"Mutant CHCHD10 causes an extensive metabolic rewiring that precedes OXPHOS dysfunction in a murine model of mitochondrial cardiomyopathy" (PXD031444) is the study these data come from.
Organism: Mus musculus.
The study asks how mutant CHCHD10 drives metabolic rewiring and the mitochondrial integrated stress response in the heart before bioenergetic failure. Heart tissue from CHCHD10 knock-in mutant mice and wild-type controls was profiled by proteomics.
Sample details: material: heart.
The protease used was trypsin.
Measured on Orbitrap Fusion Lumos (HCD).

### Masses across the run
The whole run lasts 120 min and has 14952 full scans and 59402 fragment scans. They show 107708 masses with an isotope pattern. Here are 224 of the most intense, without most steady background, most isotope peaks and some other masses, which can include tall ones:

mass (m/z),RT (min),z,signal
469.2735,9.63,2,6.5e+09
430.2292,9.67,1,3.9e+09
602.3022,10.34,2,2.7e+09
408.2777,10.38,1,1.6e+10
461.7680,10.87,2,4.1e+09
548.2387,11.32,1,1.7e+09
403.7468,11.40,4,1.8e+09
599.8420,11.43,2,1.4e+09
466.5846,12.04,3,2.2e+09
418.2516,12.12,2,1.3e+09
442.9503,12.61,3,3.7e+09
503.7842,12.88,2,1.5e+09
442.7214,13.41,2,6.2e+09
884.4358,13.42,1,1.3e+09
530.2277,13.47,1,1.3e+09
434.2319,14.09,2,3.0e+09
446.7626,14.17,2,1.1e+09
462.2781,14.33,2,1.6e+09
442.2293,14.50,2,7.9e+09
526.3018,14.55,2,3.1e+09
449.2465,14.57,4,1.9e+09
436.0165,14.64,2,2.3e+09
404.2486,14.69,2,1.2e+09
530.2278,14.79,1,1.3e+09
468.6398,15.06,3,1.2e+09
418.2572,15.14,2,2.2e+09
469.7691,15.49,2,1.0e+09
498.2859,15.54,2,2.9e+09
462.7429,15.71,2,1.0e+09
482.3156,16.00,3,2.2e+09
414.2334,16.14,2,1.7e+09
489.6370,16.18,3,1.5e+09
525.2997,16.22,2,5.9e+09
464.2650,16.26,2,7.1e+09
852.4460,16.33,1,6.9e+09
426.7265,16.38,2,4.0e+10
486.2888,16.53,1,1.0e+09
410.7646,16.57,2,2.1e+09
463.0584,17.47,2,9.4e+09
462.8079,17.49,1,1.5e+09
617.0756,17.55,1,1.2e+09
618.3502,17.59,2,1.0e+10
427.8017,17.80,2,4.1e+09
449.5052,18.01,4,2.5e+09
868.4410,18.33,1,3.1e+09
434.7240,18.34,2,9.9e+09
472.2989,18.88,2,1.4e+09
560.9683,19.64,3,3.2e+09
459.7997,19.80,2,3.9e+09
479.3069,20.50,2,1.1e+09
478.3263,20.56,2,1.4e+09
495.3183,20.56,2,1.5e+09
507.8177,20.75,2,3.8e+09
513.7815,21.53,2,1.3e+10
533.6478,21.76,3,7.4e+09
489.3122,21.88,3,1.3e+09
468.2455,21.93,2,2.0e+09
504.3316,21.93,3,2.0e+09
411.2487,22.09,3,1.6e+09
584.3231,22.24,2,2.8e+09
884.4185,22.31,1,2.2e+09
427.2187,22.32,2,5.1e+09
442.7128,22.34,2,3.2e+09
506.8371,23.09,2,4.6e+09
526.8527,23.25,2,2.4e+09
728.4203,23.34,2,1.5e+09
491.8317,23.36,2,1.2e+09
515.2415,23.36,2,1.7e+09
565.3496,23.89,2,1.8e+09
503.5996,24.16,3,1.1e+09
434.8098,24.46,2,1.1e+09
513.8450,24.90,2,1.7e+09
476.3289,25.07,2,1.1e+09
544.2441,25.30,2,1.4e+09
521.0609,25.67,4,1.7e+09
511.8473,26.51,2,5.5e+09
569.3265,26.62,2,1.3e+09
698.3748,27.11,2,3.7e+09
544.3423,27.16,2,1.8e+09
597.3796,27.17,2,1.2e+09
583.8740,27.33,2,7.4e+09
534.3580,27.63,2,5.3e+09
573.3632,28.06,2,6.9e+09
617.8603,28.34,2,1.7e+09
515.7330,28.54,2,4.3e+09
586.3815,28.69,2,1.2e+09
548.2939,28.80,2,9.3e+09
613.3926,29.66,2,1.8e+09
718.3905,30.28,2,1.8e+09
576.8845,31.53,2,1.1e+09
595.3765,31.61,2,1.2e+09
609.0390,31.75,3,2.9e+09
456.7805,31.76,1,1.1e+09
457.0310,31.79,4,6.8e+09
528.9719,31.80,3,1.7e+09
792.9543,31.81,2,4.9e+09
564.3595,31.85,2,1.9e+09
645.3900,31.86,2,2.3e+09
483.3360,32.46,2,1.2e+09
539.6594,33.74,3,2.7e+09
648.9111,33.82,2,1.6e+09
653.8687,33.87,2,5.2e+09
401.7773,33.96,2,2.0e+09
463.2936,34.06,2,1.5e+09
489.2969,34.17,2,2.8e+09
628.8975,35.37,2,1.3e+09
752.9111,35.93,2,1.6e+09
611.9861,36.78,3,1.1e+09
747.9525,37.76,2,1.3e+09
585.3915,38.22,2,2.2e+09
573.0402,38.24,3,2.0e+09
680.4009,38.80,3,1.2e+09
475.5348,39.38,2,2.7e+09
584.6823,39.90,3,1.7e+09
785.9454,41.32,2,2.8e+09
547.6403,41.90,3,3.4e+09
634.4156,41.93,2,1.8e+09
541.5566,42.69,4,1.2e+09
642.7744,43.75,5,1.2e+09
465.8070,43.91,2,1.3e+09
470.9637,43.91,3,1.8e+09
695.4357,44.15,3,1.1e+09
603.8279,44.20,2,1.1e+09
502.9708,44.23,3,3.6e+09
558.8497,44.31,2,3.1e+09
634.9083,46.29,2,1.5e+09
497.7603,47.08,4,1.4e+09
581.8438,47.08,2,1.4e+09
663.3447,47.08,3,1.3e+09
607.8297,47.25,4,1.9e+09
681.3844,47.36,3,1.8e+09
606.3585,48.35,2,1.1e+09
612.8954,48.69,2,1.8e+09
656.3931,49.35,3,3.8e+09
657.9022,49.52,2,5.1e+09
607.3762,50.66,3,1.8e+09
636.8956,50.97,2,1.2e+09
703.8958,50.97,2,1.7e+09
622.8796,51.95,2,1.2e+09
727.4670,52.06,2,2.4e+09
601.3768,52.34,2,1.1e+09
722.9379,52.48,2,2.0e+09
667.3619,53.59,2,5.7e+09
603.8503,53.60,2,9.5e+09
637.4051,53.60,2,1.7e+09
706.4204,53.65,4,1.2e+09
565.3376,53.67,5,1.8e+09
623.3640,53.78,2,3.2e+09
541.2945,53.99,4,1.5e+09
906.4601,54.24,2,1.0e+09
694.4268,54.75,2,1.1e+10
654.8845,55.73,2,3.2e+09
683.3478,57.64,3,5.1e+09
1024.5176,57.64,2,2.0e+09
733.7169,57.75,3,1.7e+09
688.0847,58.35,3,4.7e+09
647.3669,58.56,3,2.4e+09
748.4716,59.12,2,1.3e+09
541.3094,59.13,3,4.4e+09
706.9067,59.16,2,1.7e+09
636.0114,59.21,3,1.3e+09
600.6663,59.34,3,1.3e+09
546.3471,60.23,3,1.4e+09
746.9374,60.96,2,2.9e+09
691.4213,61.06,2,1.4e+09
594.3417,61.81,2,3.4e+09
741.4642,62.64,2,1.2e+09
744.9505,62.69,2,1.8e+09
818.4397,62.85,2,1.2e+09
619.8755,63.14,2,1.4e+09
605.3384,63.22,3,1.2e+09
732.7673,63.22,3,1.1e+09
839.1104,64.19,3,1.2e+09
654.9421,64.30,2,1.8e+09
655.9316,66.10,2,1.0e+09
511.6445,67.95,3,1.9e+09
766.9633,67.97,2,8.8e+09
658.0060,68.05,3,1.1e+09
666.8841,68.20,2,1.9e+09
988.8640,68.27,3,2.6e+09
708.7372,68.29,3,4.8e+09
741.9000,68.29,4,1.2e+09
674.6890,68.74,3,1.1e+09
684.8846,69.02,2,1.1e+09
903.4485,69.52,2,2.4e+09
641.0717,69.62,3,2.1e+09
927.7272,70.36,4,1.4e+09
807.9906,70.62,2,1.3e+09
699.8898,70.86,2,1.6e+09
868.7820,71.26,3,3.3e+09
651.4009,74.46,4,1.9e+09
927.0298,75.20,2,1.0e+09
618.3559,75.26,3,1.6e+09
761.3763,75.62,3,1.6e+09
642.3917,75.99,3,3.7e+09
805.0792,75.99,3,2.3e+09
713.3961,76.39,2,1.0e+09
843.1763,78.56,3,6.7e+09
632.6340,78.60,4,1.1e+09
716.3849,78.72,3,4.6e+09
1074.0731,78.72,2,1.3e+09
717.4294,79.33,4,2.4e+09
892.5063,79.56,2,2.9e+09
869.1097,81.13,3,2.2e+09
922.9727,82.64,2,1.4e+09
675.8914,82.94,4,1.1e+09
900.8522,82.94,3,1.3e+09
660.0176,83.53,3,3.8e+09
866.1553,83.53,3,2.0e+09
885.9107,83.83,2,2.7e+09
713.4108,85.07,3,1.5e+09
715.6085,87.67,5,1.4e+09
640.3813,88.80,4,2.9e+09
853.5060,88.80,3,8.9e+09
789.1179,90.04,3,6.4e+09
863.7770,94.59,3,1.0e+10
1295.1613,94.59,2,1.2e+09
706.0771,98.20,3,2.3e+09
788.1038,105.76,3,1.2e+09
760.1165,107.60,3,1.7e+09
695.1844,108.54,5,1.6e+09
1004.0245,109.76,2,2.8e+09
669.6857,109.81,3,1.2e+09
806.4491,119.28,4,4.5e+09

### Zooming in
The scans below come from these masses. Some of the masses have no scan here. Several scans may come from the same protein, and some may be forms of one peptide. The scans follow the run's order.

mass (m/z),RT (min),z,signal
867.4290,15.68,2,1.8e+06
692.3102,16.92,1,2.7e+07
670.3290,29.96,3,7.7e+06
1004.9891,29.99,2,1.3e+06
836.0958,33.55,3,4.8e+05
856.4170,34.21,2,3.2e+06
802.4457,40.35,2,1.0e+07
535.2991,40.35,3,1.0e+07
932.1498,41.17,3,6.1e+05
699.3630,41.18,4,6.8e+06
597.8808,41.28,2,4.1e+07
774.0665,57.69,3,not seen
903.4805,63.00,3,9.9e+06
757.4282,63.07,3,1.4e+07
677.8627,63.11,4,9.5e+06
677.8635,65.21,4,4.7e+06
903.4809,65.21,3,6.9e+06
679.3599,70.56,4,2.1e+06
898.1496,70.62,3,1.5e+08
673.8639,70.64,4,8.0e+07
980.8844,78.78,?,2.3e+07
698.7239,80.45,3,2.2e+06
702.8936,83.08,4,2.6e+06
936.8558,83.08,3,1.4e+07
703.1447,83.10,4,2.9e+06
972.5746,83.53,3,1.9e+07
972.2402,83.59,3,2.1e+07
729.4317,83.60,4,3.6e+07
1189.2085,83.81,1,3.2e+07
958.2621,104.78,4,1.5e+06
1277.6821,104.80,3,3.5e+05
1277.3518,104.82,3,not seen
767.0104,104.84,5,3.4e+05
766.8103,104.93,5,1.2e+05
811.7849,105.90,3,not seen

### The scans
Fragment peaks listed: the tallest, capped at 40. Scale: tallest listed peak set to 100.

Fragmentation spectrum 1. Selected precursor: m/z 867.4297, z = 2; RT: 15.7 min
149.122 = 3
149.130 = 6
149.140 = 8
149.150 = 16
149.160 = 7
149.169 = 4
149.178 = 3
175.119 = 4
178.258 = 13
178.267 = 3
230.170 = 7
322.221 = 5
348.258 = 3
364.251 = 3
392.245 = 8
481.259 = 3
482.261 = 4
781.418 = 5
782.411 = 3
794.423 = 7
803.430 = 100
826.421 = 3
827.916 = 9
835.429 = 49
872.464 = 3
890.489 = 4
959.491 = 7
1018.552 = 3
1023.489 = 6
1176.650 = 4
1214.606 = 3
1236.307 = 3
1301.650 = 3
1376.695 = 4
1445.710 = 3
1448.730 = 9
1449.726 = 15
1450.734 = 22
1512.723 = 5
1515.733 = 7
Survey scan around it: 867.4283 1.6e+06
Leading candidate: [TMTpro]-SAM[Oxidation]TSGVQSVM[Oxidation]GSR
Reliability: tentative, 60%
Also possible: none found
From: Perilipin-3 (Plin3, Q9DBG5), if the peptide is right
Identified fragments: y1 = 175.12; y10 = 1023.49; b1 = 392.25; y9-CH4SO = 872.46; y10-CH4SO = 959.49; b7-CH4SO = 890.49; b8-CH4SO = 1018.55; a1 = 364.25; prec-CH4SO^2+ = 835.43

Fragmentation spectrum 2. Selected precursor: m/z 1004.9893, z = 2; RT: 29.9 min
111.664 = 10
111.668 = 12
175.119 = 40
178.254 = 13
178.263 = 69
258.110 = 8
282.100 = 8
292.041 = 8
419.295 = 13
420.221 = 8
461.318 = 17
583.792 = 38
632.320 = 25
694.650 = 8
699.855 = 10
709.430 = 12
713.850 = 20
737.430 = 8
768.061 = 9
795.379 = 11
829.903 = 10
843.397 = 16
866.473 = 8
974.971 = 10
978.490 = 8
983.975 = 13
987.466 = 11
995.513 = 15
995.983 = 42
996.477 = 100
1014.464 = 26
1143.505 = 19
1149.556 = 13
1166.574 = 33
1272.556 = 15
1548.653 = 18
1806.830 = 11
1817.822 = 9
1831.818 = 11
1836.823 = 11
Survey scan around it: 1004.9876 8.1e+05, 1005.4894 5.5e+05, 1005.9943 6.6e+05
Leading candidate: [TMTpro]-RFEEEGNPYYSSAR
Reliability: firm, 99%
Also possible: none found
From: Methylcrotonoyl-CoA carboxylase beta chain, mitochondrial (Mccc2, Q3ULD5)
Identified fragments: y1 = 175.12; y4 = 420.22; y7 = 843.40; y9 = 1014.46; y10 = 1143.51; y11 = 1272.56; y13 = 1548.65; b1 = 461.32; b3 = 737.43; b4 = 866.47; b5 = 995.51; b7 = 1166.57; b7^2+ = 583.79; b8^2+ = 632.32; b9^2+ = 713.85; b10^2+ = 795.38; b5-NH3 = 978.49; b7-NH3 = 1149.56; b11-H2O^2+ = 829.90; b13-NH3 = 1817.82; a3 = 709.43; prec-H2O^2+ = 995.98; prec-NH3^2+ = 996.48

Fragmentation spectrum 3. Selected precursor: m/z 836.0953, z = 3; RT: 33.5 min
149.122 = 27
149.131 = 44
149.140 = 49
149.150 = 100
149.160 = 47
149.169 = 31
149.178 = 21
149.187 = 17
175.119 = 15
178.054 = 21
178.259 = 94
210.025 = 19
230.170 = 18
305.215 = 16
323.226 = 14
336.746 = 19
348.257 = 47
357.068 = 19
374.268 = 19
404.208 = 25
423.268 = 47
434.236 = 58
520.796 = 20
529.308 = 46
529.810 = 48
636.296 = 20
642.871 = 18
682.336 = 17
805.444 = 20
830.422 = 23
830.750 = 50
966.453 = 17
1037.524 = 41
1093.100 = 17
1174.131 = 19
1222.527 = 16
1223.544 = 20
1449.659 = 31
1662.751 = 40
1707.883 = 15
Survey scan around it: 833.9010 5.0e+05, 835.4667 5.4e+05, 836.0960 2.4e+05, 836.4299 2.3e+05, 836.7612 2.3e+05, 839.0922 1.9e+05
Leading candidate: [TMTpro]-RLRDPDINPC[Carbamidomethyl]LSESDASTR
Reliability: good, 90%
Also possible: none found
From: Coiled-coil-helix-coiled-coil-helix domain-containing protein 7 (Chchd7, Q8K2Q5)
Identified fragments: y1 = 175.12; y4 = 434.24; y6 = 636.30; y11 = 1222.53; y13 = 1449.66; b4^2+ = 423.27; b6^2+ = 529.31; b8^2+ = 642.87; b6-NH3^2+ = 520.80; prec-NH3^3+ = 830.42; whole tag = 305.22; b6^2+ M+1 = 529.81; prec-NH3^3+ M+1 = 830.75

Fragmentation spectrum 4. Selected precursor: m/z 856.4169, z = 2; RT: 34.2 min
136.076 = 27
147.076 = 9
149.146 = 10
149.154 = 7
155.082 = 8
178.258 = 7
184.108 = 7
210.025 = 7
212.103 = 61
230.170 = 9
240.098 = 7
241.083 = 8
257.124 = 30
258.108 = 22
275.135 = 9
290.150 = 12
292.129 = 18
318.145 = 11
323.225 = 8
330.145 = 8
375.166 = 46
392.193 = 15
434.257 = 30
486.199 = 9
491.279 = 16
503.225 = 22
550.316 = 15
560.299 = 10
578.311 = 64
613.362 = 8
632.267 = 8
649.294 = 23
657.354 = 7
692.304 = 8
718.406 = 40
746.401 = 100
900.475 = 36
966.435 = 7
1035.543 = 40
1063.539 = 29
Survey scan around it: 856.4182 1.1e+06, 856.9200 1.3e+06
Leading candidate: [TMTpro]-EGSPAPGYPNYQQ
Reliability: firm, 99%
Also possible: none found
From: Mitochondrial import inner membrane translocase subunit Tim17-B (Timm17b, Q9Z0V7)
Identified fragments: y1 = 147.08; y2 = 275.14; y5 = 649.29; y8 = 966.44; b1 = 434.26; b2 = 491.28; b3 = 578.31; b5 = 746.40; b7 = 900.48; b8 = 1063.54; y2-H2O = 257.12; y2-NH3 = 258.11; y5-NH3 = 632.27; b3-H2O = 560.30; b4-H2O = 657.35; a3 = 550.32; a5 = 718.41; a8 = 1035.54; int(PG) = 155.08; int(PN-CO) = 184.11; int(PN) = 212.10; int(YQ) = 292.13; int(PGY) = 318.15; int(YPN) = 375.17; int(PNYQ) = 503.23; int(PGYPNY) = 692.30; imm Y = 136.08

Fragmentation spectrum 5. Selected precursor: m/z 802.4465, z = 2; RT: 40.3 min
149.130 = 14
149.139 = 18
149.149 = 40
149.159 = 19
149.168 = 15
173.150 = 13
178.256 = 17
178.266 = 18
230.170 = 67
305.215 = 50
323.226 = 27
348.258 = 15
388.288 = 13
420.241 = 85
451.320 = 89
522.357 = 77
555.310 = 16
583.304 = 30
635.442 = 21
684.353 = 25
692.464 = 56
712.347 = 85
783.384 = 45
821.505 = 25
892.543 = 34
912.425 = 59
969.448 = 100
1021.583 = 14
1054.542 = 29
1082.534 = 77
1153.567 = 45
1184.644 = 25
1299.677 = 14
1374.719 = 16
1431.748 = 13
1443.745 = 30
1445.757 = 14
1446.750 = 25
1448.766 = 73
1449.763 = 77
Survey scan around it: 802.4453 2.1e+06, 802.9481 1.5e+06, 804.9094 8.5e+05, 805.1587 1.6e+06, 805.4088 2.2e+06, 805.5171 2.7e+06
Leading candidate: [TMTpro]-DYEAEGIAK[TMTpro]
Reliability: firm, 99%
Also possible: none found
From: Methylcrotonoyl-CoA carboxylase beta chain, mitochondrial (Mccc2, Q3ULD5)
Identified fragments: y1 = 451.32; y2 = 522.36; y3 = 635.44; y4 = 692.46; y5 = 821.51; y6 = 892.54; y7 = 1021.58; y8 = 1184.64; b1 = 420.24; b2 = 583.30; b3 = 712.35; b4 = 783.38; b5 = 912.43; b6 = 969.45; b7 = 1082.53; b8 = 1153.57; a2 = 555.31; a3 = 684.35; a7 = 1054.54; whole tag = 305.22

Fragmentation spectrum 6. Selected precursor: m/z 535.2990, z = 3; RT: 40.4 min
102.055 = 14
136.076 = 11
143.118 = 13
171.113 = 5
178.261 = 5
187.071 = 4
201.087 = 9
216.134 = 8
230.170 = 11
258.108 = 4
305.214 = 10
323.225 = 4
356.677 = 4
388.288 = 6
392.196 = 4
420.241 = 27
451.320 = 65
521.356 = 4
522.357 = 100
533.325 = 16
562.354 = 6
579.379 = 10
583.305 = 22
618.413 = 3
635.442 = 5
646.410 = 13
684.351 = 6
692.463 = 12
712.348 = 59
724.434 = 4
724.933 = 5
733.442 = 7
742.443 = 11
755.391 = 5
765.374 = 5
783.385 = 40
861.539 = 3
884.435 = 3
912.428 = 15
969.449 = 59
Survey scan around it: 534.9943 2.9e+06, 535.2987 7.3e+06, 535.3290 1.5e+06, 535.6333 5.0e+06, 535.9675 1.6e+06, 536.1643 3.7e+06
The same neutral mass as scan 5, in a different charge state and at about the same time. Shared peaks include that scan's b3, b4, b5, b6, y1, y2, y3 and y4.
Leading candidate: [TMTpro]-DYEAEGIAK[TMTpro]
Reliability: firm, 99%
Also possible: none found
From: Methylcrotonoyl-CoA carboxylase beta chain, mitochondrial (Mccc2, Q3ULD5)
Identified fragments: y1 = 451.32; y2 = 522.36; y3 = 635.44; y4 = 692.46; b1 = 420.24; b2 = 583.31; b3 = 712.35; b4 = 783.39; b5 = 912.43; b6 = 969.45; y3-NH3 = 618.41; b4-H2O = 765.37; a3 = 684.35; a4 = 755.39; a5 = 884.44; int(GI-CO) = 143.12; int(GI) = 171.11; int(EG) = 187.07; int(EA) = 201.09; int(AEG) = 258.11; imm E = 102.06; imm Y = 136.08; whole tag = 305.21

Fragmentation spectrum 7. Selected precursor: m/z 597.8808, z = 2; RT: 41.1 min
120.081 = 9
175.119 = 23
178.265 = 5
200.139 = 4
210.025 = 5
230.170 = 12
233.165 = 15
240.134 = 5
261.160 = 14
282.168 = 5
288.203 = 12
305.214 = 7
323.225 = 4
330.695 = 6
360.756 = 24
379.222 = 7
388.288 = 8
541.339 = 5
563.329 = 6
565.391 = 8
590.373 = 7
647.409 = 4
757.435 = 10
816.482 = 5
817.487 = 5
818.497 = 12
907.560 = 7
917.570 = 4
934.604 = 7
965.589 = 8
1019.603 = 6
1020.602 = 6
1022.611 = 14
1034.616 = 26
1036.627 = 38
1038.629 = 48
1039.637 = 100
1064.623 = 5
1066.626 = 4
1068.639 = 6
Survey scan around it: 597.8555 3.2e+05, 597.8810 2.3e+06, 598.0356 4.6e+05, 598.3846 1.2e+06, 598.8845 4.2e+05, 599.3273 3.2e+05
Leading candidate: LFVDK[TMTpro]IR
Reliability: good, 95%
Also possible: none found
From: ATP synthase peripheral stalk subunit F6, mitochondrial (Atp5pf, P97450)
Identified fragments: y1 = 175.12; y2 = 288.20; y5 = 934.60; y6^2+ = 541.34; b2 = 261.16; b5 = 907.56; y5-NH3 = 917.57; a2 = 233.17; int(VDK[TMTpro]) = 647.41; imm F = 120.08; whole tag = 305.21

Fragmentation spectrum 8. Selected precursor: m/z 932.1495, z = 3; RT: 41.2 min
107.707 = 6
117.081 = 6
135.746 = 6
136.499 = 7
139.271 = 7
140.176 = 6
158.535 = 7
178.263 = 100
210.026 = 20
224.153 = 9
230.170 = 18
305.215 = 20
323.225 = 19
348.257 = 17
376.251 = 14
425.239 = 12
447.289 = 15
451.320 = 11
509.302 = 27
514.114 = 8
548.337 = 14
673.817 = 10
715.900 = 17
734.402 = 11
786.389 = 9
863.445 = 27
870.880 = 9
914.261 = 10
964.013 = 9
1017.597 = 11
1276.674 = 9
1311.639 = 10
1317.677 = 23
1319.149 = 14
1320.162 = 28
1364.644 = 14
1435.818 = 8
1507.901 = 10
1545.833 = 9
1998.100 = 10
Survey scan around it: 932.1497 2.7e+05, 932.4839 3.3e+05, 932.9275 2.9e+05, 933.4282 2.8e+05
Leading candidate: [TMTpro]-AATGEEVSAEDLGGADLHC[Carbamidomethyl]RK[TMTpro]
Reliability: firm, 99%
Also possible: none found
From: Methylcrotonoyl-CoA carboxylase beta chain, mitochondrial (Mccc2, Q3ULD5)
Identified fragments: y1 = 451.32; y5 = 1017.60; y5^2+ = 509.30; y10^2+ = 715.90; b1 = 376.25; b2 = 447.29; b3 = 548.34; b5 = 734.40; b6 = 863.45; b11 = 1364.64; a1 = 348.26; whole tag = 305.22

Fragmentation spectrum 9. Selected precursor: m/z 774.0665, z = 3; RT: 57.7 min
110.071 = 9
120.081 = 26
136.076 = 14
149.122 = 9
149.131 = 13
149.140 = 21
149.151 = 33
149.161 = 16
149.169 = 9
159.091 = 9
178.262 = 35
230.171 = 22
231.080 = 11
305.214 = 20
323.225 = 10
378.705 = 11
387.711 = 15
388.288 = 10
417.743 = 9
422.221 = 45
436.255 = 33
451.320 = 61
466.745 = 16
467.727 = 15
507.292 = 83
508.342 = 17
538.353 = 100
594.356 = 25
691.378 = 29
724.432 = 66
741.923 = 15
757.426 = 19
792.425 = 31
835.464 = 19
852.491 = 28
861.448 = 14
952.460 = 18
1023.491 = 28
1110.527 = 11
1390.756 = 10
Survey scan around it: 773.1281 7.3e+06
Leading candidate: [TMTpro]-MAPSTC[Carbamidomethyl]ASTGSLQWSK[TMTpro]
Reliability: firm, 99%
Also possible: none found
From: Disintegrin and metalloproteinase domain-containing protein 10 (Adam10, O35598)
Identified fragments: y1 = 451.32; y2 = 538.35; y3 = 724.43; y4 = 852.49; b1 = 436.26; b2 = 507.29; b4 = 691.38; b5 = 792.43; b6 = 952.46; b7 = 1023.49; b8 = 1110.53; y4-NH3 = 835.46; y4-H2O^2+ = 417.74; imm W = 159.09; whole tag = 305.21

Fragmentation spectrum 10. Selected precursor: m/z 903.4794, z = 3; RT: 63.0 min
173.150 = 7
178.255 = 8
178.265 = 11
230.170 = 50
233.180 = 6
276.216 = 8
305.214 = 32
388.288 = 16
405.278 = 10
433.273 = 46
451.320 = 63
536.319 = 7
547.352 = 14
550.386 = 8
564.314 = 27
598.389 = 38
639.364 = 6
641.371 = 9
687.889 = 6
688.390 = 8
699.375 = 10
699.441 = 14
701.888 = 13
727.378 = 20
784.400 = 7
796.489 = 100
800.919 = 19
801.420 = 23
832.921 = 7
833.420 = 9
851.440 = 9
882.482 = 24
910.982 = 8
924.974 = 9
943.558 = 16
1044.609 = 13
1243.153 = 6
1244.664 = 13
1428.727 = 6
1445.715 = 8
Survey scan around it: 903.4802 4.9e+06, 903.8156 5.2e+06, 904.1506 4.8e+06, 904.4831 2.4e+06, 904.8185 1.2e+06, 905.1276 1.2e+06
Leading candidate: [TMTpro]-QMYGK[TMTpro]GEM[Oxidation]DTFPTFK[TMTpro]
Reliability: firm, 99%
Also possible: none found
From: ATP synthase peripheral stalk subunit F6, mitochondrial (Atp5pf, P97450)
Identified fragments: y1 = 451.32; y2 = 598.39; y3 = 699.44; y4 = 796.49; y5 = 943.56; y6 = 1044.61; b1 = 433.27; b2 = 564.31; b3 = 727.38; b4 = 784.40; b7^2+ = 701.89; b9^2+ = 832.92; y10-CH4SO = 1428.73; a1 = 405.28; a2 = 536.32; int(GK[TMTpro]G) = 547.35; whole tag = 305.21; b9^2+ M+1 = 833.42

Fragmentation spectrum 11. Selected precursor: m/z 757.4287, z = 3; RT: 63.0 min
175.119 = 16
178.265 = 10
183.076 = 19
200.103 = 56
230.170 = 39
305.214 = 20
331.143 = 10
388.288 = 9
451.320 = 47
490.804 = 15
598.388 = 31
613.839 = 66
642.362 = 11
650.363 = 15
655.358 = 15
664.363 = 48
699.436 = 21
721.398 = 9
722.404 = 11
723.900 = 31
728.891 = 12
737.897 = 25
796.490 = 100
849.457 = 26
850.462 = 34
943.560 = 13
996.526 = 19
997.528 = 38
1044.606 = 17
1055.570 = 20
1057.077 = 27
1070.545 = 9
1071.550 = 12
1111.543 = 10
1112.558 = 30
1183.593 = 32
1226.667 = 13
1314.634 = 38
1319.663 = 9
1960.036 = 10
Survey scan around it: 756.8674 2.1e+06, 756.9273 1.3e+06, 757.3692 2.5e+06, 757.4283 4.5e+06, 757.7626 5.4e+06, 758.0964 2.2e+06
Compared with scan 10, this peptide measures about 438.15 Da lighter. The peaks in common include scan 10's y1, y2, y3, y4, y5 and y6. Shifted by that mass, divided by the ion's charge: that scan's b9^2+ to 613.84 (b6^2+ here).
Leading candidate: [TMTpro]-GK[TMTpro]GEMDTFPTFK[TMTpro]
Reliability: firm, 99%
Also possible: none found
From: ATP synthase peripheral stalk subunit F6, mitochondrial (Atp5pf, P97450)
Identified fragments: y1 = 451.32; y2 = 598.39; y3 = 699.44; y4 = 796.49; y5 = 943.56; y6 = 1044.61; b4^2+ = 490.80; b6 = 1226.67; b6^2+ = 613.84; b7^2+ = 664.36; b8^2+ = 737.90; b7-H2O^2+ = 655.36; b8-H2O^2+ = 728.89; whole tag = 305.21

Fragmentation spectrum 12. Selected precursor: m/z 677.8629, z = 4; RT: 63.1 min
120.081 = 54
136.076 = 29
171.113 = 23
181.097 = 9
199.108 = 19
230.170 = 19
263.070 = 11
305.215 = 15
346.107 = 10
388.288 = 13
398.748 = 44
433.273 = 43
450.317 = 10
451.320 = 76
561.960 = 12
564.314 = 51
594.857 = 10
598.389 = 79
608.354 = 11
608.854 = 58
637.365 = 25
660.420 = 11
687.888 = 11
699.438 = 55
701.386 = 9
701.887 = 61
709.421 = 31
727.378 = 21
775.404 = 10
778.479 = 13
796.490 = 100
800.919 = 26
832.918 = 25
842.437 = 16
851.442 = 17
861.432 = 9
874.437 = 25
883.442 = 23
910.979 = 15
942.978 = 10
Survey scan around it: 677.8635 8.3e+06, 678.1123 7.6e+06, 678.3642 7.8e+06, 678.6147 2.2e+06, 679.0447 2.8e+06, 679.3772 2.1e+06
The same neutral mass as scan 10, at another charge and at about the same time. The peaks in common include that scan's b2, b3, b7^2+, b9^2+, y1, y2, y3 and y4.
Leading candidate: [TMTpro]-QMYGK[TMTpro]GEM[Oxidation]DTFPTFK[TMTpro]
Reliability: firm, 99%
Also possible: none found
From: ATP synthase peripheral stalk subunit F6, mitochondrial (Atp5pf, P97450)
Identified fragments: y1 = 451.32; y2 = 598.39; y3 = 699.44; y4 = 796.49; y4^2+ = 398.75; b1 = 433.27; b2 = 564.31; b3 = 727.38; b5^2+ = 608.85; b6^2+ = 637.37; b7^2+ = 701.89; b8^2+ = 775.40; b9^2+ = 832.92; b10^2+ = 883.44; y4-H2O = 778.48; b10-H2O^2+ = 874.44; int(PT-CO) = 171.11; int(PT-H2O) = 181.10; int(PT) = 199.11; int(M[Oxidation]D) = 263.07; imm F = 120.08; imm Y = 136.08; whole tag = 305.22

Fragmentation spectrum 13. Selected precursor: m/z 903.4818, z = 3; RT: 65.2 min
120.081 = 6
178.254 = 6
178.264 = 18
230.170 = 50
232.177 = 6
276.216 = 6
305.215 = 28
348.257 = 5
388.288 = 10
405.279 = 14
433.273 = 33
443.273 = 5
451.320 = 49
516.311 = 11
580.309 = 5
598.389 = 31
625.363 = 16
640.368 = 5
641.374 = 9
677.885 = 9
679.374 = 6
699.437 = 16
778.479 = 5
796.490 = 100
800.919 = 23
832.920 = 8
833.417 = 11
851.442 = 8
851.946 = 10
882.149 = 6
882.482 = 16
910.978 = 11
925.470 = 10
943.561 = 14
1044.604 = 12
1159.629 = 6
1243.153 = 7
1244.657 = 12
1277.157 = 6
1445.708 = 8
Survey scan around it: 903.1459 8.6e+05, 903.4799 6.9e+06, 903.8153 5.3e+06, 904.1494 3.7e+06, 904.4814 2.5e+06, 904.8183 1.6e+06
Same neutral mass as scan 12, at another charge, but 2 min later. A modification may sit on another residue here, which would move the fragments between the two sites. The peaks in common include scan 12's b1, b9^2+, y1, y2, y3 and y4.
Leading candidate: [TMTpro]-QM[Oxidation]YGK[TMTpro]GEMDTFPTFK[TMTpro]
Reliability: good, 95%
Also possible: none found
From: ATP synthase peripheral stalk subunit F6, mitochondrial (Atp5pf, P97450)
Identified fragments: y1 = 451.32; y2 = 598.39; y3 = 699.44; y4 = 796.49; y5 = 943.56; y6 = 1044.60; y7 = 1159.63; b1 = 433.27; b2 = 580.31; b9^2+ = 832.92; y4-H2O = 778.48; b2-CH4SO = 516.31; b3-CH4SO = 679.37; a1 = 405.28; prec-CH4SO^3+ = 882.15; imm F = 120.08; whole tag = 305.22; b9^2+ M+1 = 833.42; prec-CH4SO^3+ M+1 = 882.48

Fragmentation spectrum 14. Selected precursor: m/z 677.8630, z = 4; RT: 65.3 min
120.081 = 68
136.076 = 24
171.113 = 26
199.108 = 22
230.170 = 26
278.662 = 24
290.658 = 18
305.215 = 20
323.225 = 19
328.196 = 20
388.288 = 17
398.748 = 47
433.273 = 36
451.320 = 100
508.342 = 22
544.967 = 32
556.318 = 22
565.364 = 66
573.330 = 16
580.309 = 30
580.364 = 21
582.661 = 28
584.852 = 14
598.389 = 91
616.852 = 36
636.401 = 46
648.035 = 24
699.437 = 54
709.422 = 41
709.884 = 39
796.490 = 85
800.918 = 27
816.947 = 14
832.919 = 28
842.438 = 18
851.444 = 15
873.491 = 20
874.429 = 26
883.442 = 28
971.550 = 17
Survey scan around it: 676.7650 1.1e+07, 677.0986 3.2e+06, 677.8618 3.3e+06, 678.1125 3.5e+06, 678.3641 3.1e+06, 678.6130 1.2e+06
The same precursor as scan 12, but 2 min later. A modification may sit on another residue here, which would move the fragments between the two sites. The peaks in common include that scan's b1, b9^2+, b10^2+, y1, y2, y3, y4 and y4^2+.
Leading candidate: [TMTpro]-QM[Oxidation]YGK[TMTpro]GEMDTFPTFK[TMTpro]
Reliability: firm, 99%
Also possible: none found
From: ATP synthase peripheral stalk subunit F6, mitochondrial (Atp5pf, P97450)
Identified fragments: y1 = 451.32; y2 = 598.39; y3 = 699.44; y4 = 796.49; y4^2+ = 398.75; b1 = 433.27; b2 = 580.31; b5^2+ = 616.85; b7^2+ = 709.88; b9^2+ = 832.92; b10^2+ = 883.44; b10-H2O^2+ = 874.43; int(PT-CO) = 171.11; int(PT) = 199.11; imm F = 120.08; imm Y = 136.08; whole tag = 305.22

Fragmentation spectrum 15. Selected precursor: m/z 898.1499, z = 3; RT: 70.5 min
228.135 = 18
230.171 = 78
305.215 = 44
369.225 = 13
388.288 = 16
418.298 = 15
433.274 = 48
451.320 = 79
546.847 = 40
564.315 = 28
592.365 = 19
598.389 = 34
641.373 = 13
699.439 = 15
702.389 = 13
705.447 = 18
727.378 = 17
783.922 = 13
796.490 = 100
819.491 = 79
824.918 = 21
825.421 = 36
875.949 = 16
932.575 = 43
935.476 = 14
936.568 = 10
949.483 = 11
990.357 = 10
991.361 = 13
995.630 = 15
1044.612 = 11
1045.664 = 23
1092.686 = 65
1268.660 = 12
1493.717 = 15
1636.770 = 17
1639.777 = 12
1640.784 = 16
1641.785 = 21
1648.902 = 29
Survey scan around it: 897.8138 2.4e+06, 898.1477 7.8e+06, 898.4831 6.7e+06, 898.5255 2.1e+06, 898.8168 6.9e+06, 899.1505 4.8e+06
Against scan 10, this peptide measures about 15.99 Da lighter. Recurring here: scan 10's b1, b2, b3, y1, y2, y3, y4 and y6. Moved by the same mass, divided by the ion's charge: that scan's b9^2+ to 824.92.
Leading candidate: [TMTpro]-QMYGK[TMTpro]GEMDTFPTFK[TMTpro]
Reliability: firm, 99%
Also possible: none found
From: ATP synthase peripheral stalk subunit F6, mitochondrial (Atp5pf, P97450)
Identified fragments: y1 = 451.32; y2 = 598.39; y3 = 699.44; y4 = 796.49; y6 = 1044.61; b1 = 433.27; b2 = 564.32; b3 = 727.38; b9^2+ = 824.92; whole tag = 305.22; b9^2+ M+1 = 825.42

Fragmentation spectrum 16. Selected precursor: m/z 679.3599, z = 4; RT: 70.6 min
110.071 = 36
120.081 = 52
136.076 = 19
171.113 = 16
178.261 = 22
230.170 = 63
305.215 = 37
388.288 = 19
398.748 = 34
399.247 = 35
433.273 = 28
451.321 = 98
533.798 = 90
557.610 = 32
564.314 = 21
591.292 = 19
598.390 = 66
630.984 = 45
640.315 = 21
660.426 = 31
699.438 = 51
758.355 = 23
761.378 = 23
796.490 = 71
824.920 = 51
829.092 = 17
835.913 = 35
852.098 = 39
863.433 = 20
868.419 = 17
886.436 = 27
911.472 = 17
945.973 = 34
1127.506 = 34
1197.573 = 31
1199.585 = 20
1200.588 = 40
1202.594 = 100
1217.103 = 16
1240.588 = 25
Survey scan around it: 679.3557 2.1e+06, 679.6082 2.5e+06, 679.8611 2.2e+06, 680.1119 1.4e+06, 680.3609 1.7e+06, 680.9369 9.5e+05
Against scan 15, this peptide measures about 21.98 Da heavier. The peaks in common include scan 15's b1, b2, y1, y2, y3 and y4. Shifted by that mass, divided by the ion's charge: that scan's b9^2+ to 835.91.
Leading candidate: [TMTpro]-QMYGK[TMTpro]GEMDTFPTFK[TMTpro], carrying a sodium ion in place of a proton (+21.982 Da) at an undetermined site
Reliability: good, 90%
Also possible: none found
From: ATP synthase peripheral stalk subunit F6, mitochondrial (Atp5pf, P97450)
Identified fragments: y1 = 451.32; y2 = 598.39; y3 = 699.44; y4 = 796.49; y4^2+ = 398.75; b1 = 433.27; b2 = 564.31; b9^2+ = 835.91; b10^2+ = 886.44; imm F = 120.08; imm Y = 136.08; whole tag = 305.22

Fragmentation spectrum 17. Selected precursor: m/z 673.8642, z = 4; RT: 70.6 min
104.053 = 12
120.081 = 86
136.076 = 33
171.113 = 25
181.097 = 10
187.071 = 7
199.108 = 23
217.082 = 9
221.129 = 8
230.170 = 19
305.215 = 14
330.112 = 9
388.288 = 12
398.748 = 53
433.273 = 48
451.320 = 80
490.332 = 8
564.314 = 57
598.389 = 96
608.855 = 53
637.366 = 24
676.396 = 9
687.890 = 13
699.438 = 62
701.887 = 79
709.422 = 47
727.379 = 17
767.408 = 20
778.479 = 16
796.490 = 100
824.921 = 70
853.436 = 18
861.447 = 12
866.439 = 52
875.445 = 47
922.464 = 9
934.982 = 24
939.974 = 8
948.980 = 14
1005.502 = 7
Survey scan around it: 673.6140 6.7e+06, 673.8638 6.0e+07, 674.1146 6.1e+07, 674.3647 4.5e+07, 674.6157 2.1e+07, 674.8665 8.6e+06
The same neutral mass as scan 15, at another charge and at about the same time. Recurring here: scan 15's b1, b2, b3, b9^2+, y1, y2, y3 and y4.
Leading candidate: [TMTpro]-QMYGK[TMTpro]GEMDTFPTFK[TMTpro]
Reliability: firm, 99%
Also possible: none found
From: ATP synthase peripheral stalk subunit F6, mitochondrial (Atp5pf, P97450)
Identified fragments: y1 = 451.32; y2 = 598.39; y3 = 699.44; y4 = 796.49; y4^2+ = 398.75; b1 = 433.27; b2 = 564.31; b3 = 727.38; b5^2+ = 608.86; b6^2+ = 637.37; b7^2+ = 701.89; b8^2+ = 767.41; b9^2+ = 824.92; b10^2+ = 875.45; b11^2+ = 948.98; y4-H2O = 778.48; b10-H2O^2+ = 866.44; b11-H2O^2+ = 939.97; int(PT-CO) = 171.11; int(PT-H2O) = 181.10; int(GE) = 187.07; int(PT) = 199.11; int(DT) = 217.08; int(GK[TMTpro]) = 490.33; int(GK[TMTpro]GE) = 676.40; imm M = 104.05; imm F = 120.08; imm Y = 136.08; whole tag = 305.22

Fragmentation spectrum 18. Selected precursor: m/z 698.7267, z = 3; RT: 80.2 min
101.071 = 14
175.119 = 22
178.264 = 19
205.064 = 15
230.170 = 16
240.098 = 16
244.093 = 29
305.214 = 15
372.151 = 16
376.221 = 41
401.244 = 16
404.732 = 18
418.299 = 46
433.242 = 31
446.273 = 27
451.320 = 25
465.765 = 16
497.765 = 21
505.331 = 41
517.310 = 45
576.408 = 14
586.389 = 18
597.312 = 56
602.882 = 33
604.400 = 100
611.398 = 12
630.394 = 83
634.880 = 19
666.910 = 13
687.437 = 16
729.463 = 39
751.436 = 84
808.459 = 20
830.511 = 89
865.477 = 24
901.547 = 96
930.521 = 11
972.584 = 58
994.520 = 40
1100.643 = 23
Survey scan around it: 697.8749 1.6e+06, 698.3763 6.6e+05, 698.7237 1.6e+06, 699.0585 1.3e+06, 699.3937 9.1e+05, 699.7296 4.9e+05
Leading candidate: [TMTpro]-ISVM[Oxidation]GGEQAATVLATVAR
Reliability: firm, 99%
Also possible: none found
From: Methylcrotonoyl-CoA carboxylase beta chain, mitochondrial (Mccc2, Q3ULD5)
Identified fragments: y1 = 175.12; y4 = 446.27; y5 = 517.31; y6 = 630.39; y7 = 729.46; y8 = 830.51; y9 = 901.55; y10 = 972.58; y11 = 1100.64; b1 = 418.30; b2 = 505.33; b3 = 604.40; b4 = 751.44; b5 = 808.46; b6 = 865.48; b7 = 994.52; b3-H2O = 586.39; b4-CH4SO = 687.44; b7-CH4SO = 930.52; a3 = 576.41; int(M[Oxidation]G) = 205.06; int(GGE) = 244.09; int(GGEQ) = 372.15; imm Q = 101.07; whole tag = 305.21

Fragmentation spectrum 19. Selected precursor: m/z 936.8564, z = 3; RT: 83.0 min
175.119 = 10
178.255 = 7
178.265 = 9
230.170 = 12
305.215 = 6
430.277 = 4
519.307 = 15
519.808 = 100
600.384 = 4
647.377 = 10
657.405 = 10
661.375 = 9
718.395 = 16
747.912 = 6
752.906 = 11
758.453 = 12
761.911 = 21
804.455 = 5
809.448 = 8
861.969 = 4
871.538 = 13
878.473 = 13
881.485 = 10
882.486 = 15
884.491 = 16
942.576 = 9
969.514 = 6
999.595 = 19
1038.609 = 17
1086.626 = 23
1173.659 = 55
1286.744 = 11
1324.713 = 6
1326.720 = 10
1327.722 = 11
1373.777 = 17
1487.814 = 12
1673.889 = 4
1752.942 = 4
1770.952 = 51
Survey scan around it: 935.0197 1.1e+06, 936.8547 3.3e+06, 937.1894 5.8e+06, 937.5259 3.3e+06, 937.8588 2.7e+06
Leading candidate: [TMTpro]-GK[TMTpro]EDPWNSISSGALTGAVLAAR
Reliability: firm, 99%
Also possible: none found
From: Mitochondrial import inner membrane translocase subunit Tim17-B (Timm17b, Q9Z0V7)
Identified fragments: y1 = 175.12; y4 = 430.28; y6 = 600.38; y7 = 657.41; y8 = 758.45; y9 = 871.54; y10 = 942.58; y11 = 999.60; y12 = 1086.63; y13 = 1173.66; y14 = 1286.74; y15 = 1373.78; y16 = 1487.81; y17 = 1673.89; y18 = 1770.95; b4 = 1038.61; b4^2+ = 519.81; b6^2+ = 661.38; b7^2+ = 718.40; b8^2+ = 761.91; b10^2+ = 861.97; b13^2+ = 969.51; y18-H2O = 1752.94; b8-H2O^2+ = 752.91; b9-H2O^2+ = 809.45; whole tag = 305.22

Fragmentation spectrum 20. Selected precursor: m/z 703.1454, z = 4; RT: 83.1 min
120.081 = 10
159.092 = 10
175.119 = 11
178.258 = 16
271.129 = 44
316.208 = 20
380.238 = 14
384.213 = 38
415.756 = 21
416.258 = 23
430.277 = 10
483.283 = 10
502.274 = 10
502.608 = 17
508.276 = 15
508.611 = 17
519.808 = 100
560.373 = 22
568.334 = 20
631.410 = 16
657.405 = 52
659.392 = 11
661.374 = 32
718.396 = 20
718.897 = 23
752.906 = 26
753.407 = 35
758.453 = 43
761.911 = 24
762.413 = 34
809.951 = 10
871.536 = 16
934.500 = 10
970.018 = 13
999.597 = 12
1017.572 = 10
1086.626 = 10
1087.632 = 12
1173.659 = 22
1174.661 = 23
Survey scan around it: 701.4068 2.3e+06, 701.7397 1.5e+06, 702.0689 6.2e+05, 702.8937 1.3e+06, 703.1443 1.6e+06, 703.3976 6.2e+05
Leading candidate: [TMTpro]-GK[TMTpro]EDPWNSISSGALTGAVLAAR via the M+1 peak
Reliability: firm, 99%
Also possible: none found
From: Mitochondrial import inner membrane translocase subunit Tim17-B (Timm17b, Q9Z0V7)
Identified fragments: y1 = 175.12; y4 = 430.28; y7 = 657.41; y8 = 758.45; y9 = 871.54; y11 = 999.60; y12 = 1086.63; y13 = 1173.66; b4^2+ = 519.81; b5^2+ = 568.33; b6^2+ = 661.37; b7^2+ = 718.40; b8^2+ = 761.91; b8-H2O^2+ = 752.91; imm W = 159.09; b7^2+ M+1 = 718.90; b8-H2O^2+ M+1 = 753.41; b8^2+ M+1 = 762.41; y12 M+1 = 1087.63; y13 M+1 = 1174.66

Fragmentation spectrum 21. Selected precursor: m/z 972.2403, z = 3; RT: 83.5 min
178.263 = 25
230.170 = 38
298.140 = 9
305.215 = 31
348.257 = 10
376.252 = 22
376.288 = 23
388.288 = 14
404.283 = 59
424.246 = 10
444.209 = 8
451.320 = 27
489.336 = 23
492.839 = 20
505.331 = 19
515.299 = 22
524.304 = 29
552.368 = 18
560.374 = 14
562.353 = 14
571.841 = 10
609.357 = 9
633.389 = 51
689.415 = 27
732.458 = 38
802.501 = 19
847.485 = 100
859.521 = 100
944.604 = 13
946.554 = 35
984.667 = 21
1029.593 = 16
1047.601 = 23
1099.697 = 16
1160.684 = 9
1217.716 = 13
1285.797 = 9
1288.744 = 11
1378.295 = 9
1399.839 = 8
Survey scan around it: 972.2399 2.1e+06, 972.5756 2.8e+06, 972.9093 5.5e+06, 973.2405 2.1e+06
Leading candidate: [TMTpro]-VTGAVDVTLGAVQNSVDK[TMTpro]TK[TMTpro]
Reliability: firm, 99%
Also possible: none found
From: Perilipin-3 (Plin3, Q9DBG5)
Identified fragments: y1 = 451.32; y2 = 552.37; y3 = 984.67; y3^2+ = 492.84; y4 = 1099.70; y6 = 1285.80; y7 = 1399.84; b1 = 404.28; b2 = 505.33; b3 = 562.35; b4 = 633.39; b5 = 732.46; b6 = 847.49; b7 = 946.55; b8 = 1047.60; b9 = 1160.68; b10 = 1217.72; b11 = 1288.74; b8-H2O = 1029.59; a1 = 376.29; whole tag = 305.22

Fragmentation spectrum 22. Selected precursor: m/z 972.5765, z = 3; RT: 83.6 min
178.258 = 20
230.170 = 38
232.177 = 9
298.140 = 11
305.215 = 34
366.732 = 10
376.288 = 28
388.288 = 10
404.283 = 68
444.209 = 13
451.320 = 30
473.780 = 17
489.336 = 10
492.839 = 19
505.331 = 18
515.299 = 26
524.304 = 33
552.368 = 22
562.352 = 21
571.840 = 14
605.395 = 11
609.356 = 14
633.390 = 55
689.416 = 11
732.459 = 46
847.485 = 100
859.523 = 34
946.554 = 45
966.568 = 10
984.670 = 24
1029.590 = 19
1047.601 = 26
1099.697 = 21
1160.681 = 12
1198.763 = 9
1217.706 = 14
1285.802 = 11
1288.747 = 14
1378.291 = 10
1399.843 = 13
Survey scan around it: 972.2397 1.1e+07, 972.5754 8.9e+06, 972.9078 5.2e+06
Leading candidate: [TMTpro]-VTGAVDVTLGAVQNSVDK[TMTpro]TK[TMTpro] via the M+1 peak
Reliability: firm, 99%
Also possible: none found
From: Perilipin-3 (Plin3, Q9DBG5)
Identified fragments: y1 = 451.32; y2 = 552.37; y3 = 984.67; y3^2+ = 492.84; y4 = 1099.70; y5 = 1198.76; y6 = 1285.80; y7 = 1399.84; b1 = 404.28; b2 = 505.33; b3 = 562.35; b4 = 633.39; b5 = 732.46; b6 = 847.49; b7 = 946.55; b8 = 1047.60; b9 = 1160.68; b10 = 1217.71; b11 = 1288.75; b8-H2O = 1029.59; a1 = 376.29; a4 = 605.40; prec-NH3^3+ = 966.57; whole tag = 305.22

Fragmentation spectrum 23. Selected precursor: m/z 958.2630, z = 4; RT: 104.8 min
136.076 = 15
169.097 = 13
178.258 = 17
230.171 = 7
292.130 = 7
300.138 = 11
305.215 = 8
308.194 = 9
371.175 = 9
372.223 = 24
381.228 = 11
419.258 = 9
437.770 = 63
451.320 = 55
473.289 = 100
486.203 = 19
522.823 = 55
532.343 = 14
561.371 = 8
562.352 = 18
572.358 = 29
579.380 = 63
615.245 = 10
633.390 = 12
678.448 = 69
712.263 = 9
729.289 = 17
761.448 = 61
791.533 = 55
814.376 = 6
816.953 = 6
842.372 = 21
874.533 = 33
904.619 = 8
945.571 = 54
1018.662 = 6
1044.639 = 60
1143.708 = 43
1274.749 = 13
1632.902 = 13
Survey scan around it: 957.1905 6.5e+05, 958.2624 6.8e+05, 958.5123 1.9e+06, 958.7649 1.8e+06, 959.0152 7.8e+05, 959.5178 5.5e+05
Leading candidate: [TMTpro]-NITQIAVVMGSC[Carbamidomethyl]TAGGAYVPAMADENIIVQK[TMTpro]
Reliability: firm, 99%
Also possible: none found
From: Methylcrotonoyl-CoA carboxylase beta chain, mitochondrial (Mccc2, Q3ULD5)
Identified fragments: y1 = 451.32; y2 = 579.38; y3 = 678.45; y4 = 791.53; y5 = 904.62; y6 = 1018.66; y12 = 1632.90; y12^2+ = 816.95; b1 = 419.26; b2 = 532.34; b3 = 633.39; b4 = 761.45; b5 = 874.53; b6 = 945.57; b7 = 1044.64; b8 = 1143.71; b9 = 1274.75; y2-H2O = 561.37; y2-NH3 = 562.35; int(PA) = 169.10; int(GAY) = 292.13; int(PAM) = 300.14; int(PAMA) = 371.18; int(PAMAD) = 486.20; int(PAMADE) = 615.25; imm Y = 136.08; whole tag = 305.22

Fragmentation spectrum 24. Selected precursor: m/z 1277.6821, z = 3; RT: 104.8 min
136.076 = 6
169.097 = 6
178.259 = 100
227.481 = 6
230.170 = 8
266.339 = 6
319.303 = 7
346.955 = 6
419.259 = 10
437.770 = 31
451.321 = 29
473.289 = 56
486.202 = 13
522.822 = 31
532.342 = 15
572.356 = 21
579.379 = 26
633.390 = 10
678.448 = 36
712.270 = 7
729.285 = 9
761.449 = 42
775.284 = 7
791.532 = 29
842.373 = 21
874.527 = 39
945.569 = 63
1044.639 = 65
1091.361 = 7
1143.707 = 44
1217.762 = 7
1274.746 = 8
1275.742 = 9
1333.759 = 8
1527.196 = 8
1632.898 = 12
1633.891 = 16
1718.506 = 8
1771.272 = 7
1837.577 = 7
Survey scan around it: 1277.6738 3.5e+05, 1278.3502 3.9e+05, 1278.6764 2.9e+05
Leading candidate: [TMTpro]-NITQIAVVMGSC[Carbamidomethyl]TAGGAYVPAMADENIIVQK[TMTpro] via the M+1 peak
Reliability: firm, 99%
Also possible: none found
From: Methylcrotonoyl-CoA carboxylase beta chain, mitochondrial (Mccc2, Q3ULD5)
Identified fragments: y1 = 451.32; y2 = 579.38; y3 = 678.45; y4 = 791.53; y9 = 1333.76; y12 = 1632.90; b1 = 419.26; b2 = 532.34; b3 = 633.39; b4 = 761.45; b5 = 874.53; b6 = 945.57; b7 = 1044.64; b8 = 1143.71; b9 = 1274.75; int(PA) = 169.10; int(PAMAD) = 486.20; imm Y = 136.08; b9 M+1 = 1275.74; y12 M+1 = 1633.89

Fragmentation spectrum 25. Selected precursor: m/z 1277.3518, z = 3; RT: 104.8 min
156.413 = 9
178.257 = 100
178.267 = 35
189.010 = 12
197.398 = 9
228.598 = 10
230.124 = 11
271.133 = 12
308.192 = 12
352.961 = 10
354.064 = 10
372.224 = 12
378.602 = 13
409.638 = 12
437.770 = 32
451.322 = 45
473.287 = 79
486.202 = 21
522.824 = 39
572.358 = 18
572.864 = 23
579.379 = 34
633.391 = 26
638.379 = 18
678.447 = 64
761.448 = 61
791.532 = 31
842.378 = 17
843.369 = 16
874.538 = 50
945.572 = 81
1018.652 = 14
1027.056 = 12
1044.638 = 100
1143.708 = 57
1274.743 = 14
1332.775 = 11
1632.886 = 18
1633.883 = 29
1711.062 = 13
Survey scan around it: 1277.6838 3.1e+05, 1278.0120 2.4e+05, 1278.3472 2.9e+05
Same neutral mass as scan 23, in a different charge state and at about the same time. Shared peaks include that scan's b8, b9, y1, y2, y3, y4, y6 and y12.
Leading candidate: [TMTpro]-NITQIAVVMGSC[Carbamidomethyl]TAGGAYVPAMADENIIVQK[TMTpro]
Reliability: good, 90%
Also possible: none found
From: Methylcrotonoyl-CoA carboxylase beta chain, mitochondrial (Mccc2, Q3ULD5)
Identified fragments: y1 = 451.32; y2 = 579.38; y3 = 678.45; y4 = 791.53; y6 = 1018.65; y12 = 1632.89; b3 = 633.39; b4 = 761.45; b5 = 874.54; b6 = 945.57; b7 = 1044.64; b8 = 1143.71; b9 = 1274.74; int(PAMAD) = 486.20; y12 M+1 = 1633.88

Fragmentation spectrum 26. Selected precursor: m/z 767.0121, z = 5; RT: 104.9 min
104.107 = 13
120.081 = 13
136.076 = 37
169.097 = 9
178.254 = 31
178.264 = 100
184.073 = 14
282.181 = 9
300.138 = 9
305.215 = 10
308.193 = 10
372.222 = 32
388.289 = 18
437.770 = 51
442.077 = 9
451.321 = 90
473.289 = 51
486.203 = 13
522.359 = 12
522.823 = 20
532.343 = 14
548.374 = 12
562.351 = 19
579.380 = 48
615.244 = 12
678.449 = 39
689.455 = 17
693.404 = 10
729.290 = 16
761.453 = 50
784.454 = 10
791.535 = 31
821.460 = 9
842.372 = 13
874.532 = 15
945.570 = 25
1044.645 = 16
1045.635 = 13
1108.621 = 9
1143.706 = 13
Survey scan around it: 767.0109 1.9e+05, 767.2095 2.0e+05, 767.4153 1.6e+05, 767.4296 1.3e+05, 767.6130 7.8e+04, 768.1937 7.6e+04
Leading candidate: [TMTpro]-NITQIAVVMGSC[Carbamidomethyl]TAGGAYVPAMADENIIVQK[TMTpro] via the M+1 peak
Reliability: good, 90%
Also possible: none found
From: Methylcrotonoyl-CoA carboxylase beta chain, mitochondrial (Mccc2, Q3ULD5)
Identified fragments: y1 = 451.32; y2 = 579.38; y3 = 678.45; y4 = 791.54; b2 = 532.34; b4 = 761.45; b5 = 874.53; b6 = 945.57; b7 = 1044.65; b8 = 1143.71; y2-NH3 = 562.35; int(PA) = 169.10; int(PAM) = 300.14; int(PAMAD) = 486.20; int(PAMADE) = 615.24; imm Y = 136.08; whole tag = 305.22

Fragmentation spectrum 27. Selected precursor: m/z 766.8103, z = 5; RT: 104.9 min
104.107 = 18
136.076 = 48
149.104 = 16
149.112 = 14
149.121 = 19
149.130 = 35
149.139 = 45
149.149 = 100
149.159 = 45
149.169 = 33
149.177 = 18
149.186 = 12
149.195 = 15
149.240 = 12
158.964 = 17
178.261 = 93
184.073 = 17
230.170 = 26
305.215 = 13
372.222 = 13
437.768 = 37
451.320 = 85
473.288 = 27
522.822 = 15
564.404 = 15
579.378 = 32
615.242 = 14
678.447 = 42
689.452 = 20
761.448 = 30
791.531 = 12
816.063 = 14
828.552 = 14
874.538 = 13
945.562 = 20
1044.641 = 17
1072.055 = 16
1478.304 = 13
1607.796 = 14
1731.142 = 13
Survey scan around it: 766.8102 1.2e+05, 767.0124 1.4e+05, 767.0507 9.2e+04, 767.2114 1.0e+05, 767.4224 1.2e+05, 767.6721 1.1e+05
Same neutral mass as scan 23, at another charge and at about the same time. Recurring here: scan 23's b4, b5, b6, b7, y1, y2, y3 and y4.
Leading candidate: [TMTpro]-NITQIAVVMGSC[Carbamidomethyl]TAGGAYVPAMADENIIVQK[TMTpro]
Reliability: good, 90%
Also possible: none found
From: Methylcrotonoyl-CoA carboxylase beta chain, mitochondrial (Mccc2, Q3ULD5)
Identified fragments: y1 = 451.32; y2 = 579.38; y3 = 678.45; y4 = 791.53; b4 = 761.45; b5 = 874.54; b6 = 945.56; b7 = 1044.64; int(PAMADE) = 615.24; imm Y = 136.08; whole tag = 305.22

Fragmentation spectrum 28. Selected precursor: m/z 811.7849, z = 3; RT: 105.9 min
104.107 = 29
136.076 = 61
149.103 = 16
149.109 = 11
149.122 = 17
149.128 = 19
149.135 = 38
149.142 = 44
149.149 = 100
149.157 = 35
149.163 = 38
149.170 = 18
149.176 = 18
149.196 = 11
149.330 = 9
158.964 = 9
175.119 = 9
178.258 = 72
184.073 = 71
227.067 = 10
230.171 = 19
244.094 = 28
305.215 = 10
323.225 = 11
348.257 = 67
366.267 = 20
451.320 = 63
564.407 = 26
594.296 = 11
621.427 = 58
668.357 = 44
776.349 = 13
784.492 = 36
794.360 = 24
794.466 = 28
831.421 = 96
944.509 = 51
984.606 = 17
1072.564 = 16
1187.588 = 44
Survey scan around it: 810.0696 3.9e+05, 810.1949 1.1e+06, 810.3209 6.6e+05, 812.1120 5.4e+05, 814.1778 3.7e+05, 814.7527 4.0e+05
Leading candidate: [TMTpro]-SFEYIQDYVSIYGLK[TMTpro]
Reliability: good, 90%
Also possible: none found
From: WASH complex subunit 5 (Washc5, Q8C2E7)
Identified fragments: y1 = 451.32; y2 = 564.41; y3 = 621.43; y4 = 784.49; y6 = 984.61; b3 = 668.36; b4 = 831.42; b5 = 944.51; b6 = 1072.56; b7 = 1187.59; imm Y = 136.08; whole tag = 305.22

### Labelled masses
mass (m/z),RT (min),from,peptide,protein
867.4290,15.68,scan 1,[TMTpro]-SAM[Oxidation]TSGVQSVM[Oxidation]GSR (uncertain),"Plin3, if the peptide is right"
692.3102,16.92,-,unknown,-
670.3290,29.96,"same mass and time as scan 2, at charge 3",[TMTpro]-RFEEEGNPYYSSAR,Mccc2
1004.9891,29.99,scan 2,[TMTpro]-RFEEEGNPYYSSAR,Mccc2
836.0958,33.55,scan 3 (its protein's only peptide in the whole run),[TMTpro]-RLRDPDINPC[Carbamidomethyl]LSESDASTR,Chchd7 (rests on one peptide)
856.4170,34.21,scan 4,[TMTpro]-EGSPAPGYPNYQQ,Timm17b
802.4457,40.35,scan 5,[TMTpro]-DYEAEGIAK[TMTpro],Mccc2
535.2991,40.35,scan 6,[TMTpro]-DYEAEGIAK[TMTpro],Mccc2
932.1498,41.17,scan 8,[TMTpro]-AATGEEVSAEDLGGADLHC[Carbamidomethyl]RK[TMTpro],Mccc2
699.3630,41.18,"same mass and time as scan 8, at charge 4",[TMTpro]-AATGEEVSAEDLGGADLHC[Carbamidomethyl]RK[TMTpro],Mccc2
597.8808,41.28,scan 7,LFVDK[TMTpro]IR,Atp5pf
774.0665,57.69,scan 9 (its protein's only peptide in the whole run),[TMTpro]-MAPSTC[Carbamidomethyl]ASTGSLQWSK[TMTpro],Adam10 (rests on one peptide)
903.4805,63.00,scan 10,[TMTpro]-QMYGK[TMTpro]GEM[Oxidation]DTFPTFK[TMTpro],Atp5pf
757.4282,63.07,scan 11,[TMTpro]-GK[TMTpro]GEMDTFPTFK[TMTpro],Atp5pf
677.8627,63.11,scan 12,[TMTpro]-QMYGK[TMTpro]GEM[Oxidation]DTFPTFK[TMTpro],Atp5pf
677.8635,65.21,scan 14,[TMTpro]-QM[Oxidation]YGK[TMTpro]GEMDTFPTFK[TMTpro],Atp5pf
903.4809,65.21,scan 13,[TMTpro]-QM[Oxidation]YGK[TMTpro]GEMDTFPTFK[TMTpro],Atp5pf
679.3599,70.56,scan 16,"[TMTpro]-QMYGK[TMTpro]GEMDTFPTFK[TMTpro], carrying a sodium ion in place of a proton (+21.982 Da) at an undetermined site",Atp5pf
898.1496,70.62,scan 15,[TMTpro]-QMYGK[TMTpro]GEMDTFPTFK[TMTpro],Atp5pf
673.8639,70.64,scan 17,[TMTpro]-QMYGK[TMTpro]GEMDTFPTFK[TMTpro],Atp5pf
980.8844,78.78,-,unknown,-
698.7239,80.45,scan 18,[TMTpro]-ISVM[Oxidation]GGEQAATVLATVAR,Mccc2
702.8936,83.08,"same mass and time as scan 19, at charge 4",[TMTpro]-GK[TMTpro]EDPWNSISSGALTGAVLAAR,Timm17b
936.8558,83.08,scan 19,[TMTpro]-GK[TMTpro]EDPWNSISSGALTGAVLAAR,Timm17b
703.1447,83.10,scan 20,[TMTpro]-GK[TMTpro]EDPWNSISSGALTGAVLAAR via the M+1 peak,Timm17b
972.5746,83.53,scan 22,[TMTpro]-VTGAVDVTLGAVQNSVDK[TMTpro]TK[TMTpro] via the M+1 peak,Plin3
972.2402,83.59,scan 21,[TMTpro]-VTGAVDVTLGAVQNSVDK[TMTpro]TK[TMTpro],Plin3
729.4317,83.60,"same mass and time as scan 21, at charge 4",[TMTpro]-VTGAVDVTLGAVQNSVDK[TMTpro]TK[TMTpro],Plin3
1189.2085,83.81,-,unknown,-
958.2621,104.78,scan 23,[TMTpro]-NITQIAVVMGSC[Carbamidomethyl]TAGGAYVPAMADENIIVQK[TMTpro],Mccc2
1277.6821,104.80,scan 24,[TMTpro]-NITQIAVVMGSC[Carbamidomethyl]TAGGAYVPAMADENIIVQK[TMTpro] via the M+1 peak,Mccc2
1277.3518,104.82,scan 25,[TMTpro]-NITQIAVVMGSC[Carbamidomethyl]TAGGAYVPAMADENIIVQK[TMTpro],Mccc2
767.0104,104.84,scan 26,[TMTpro]-NITQIAVVMGSC[Carbamidomethyl]TAGGAYVPAMADENIIVQK[TMTpro] via the M+1 peak,Mccc2
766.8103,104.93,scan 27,[TMTpro]-NITQIAVVMGSC[Carbamidomethyl]TAGGAYVPAMADENIIVQK[TMTpro],Mccc2
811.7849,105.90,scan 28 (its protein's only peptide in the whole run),[TMTpro]-SFEYIQDYVSIYGLK[TMTpro],Washc5 (rests on one peptide)

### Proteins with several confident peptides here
- Scans 2, 5, 6, 8, 18, 23, 24, 25, 26 and 27: 5 peptides of Methylcrotonoyl-CoA carboxylase beta chain, mitochondrial (Mccc2, Q3ULD5). These scans cover residues 205-235, 249-269, 412-420, 470-487 and 512-525 of its 563 residues.
- Scans 4, 19 and 20: 2 peptides of Mitochondrial import inner membrane translocase subunit Tim17-B (Timm17b, Q9Z0V7). These scans cover residues 85-106 and 158-170 of its 172 residues.
- Scans 7, 10, 11, 12, 13, 14, 15, 16 and 17: 3 peptides of ATP synthase peripheral stalk subunit F6, mitochondrial (Atp5pf, P97450). These scans cover residues 42-48 and 80-94 of its 108 residues.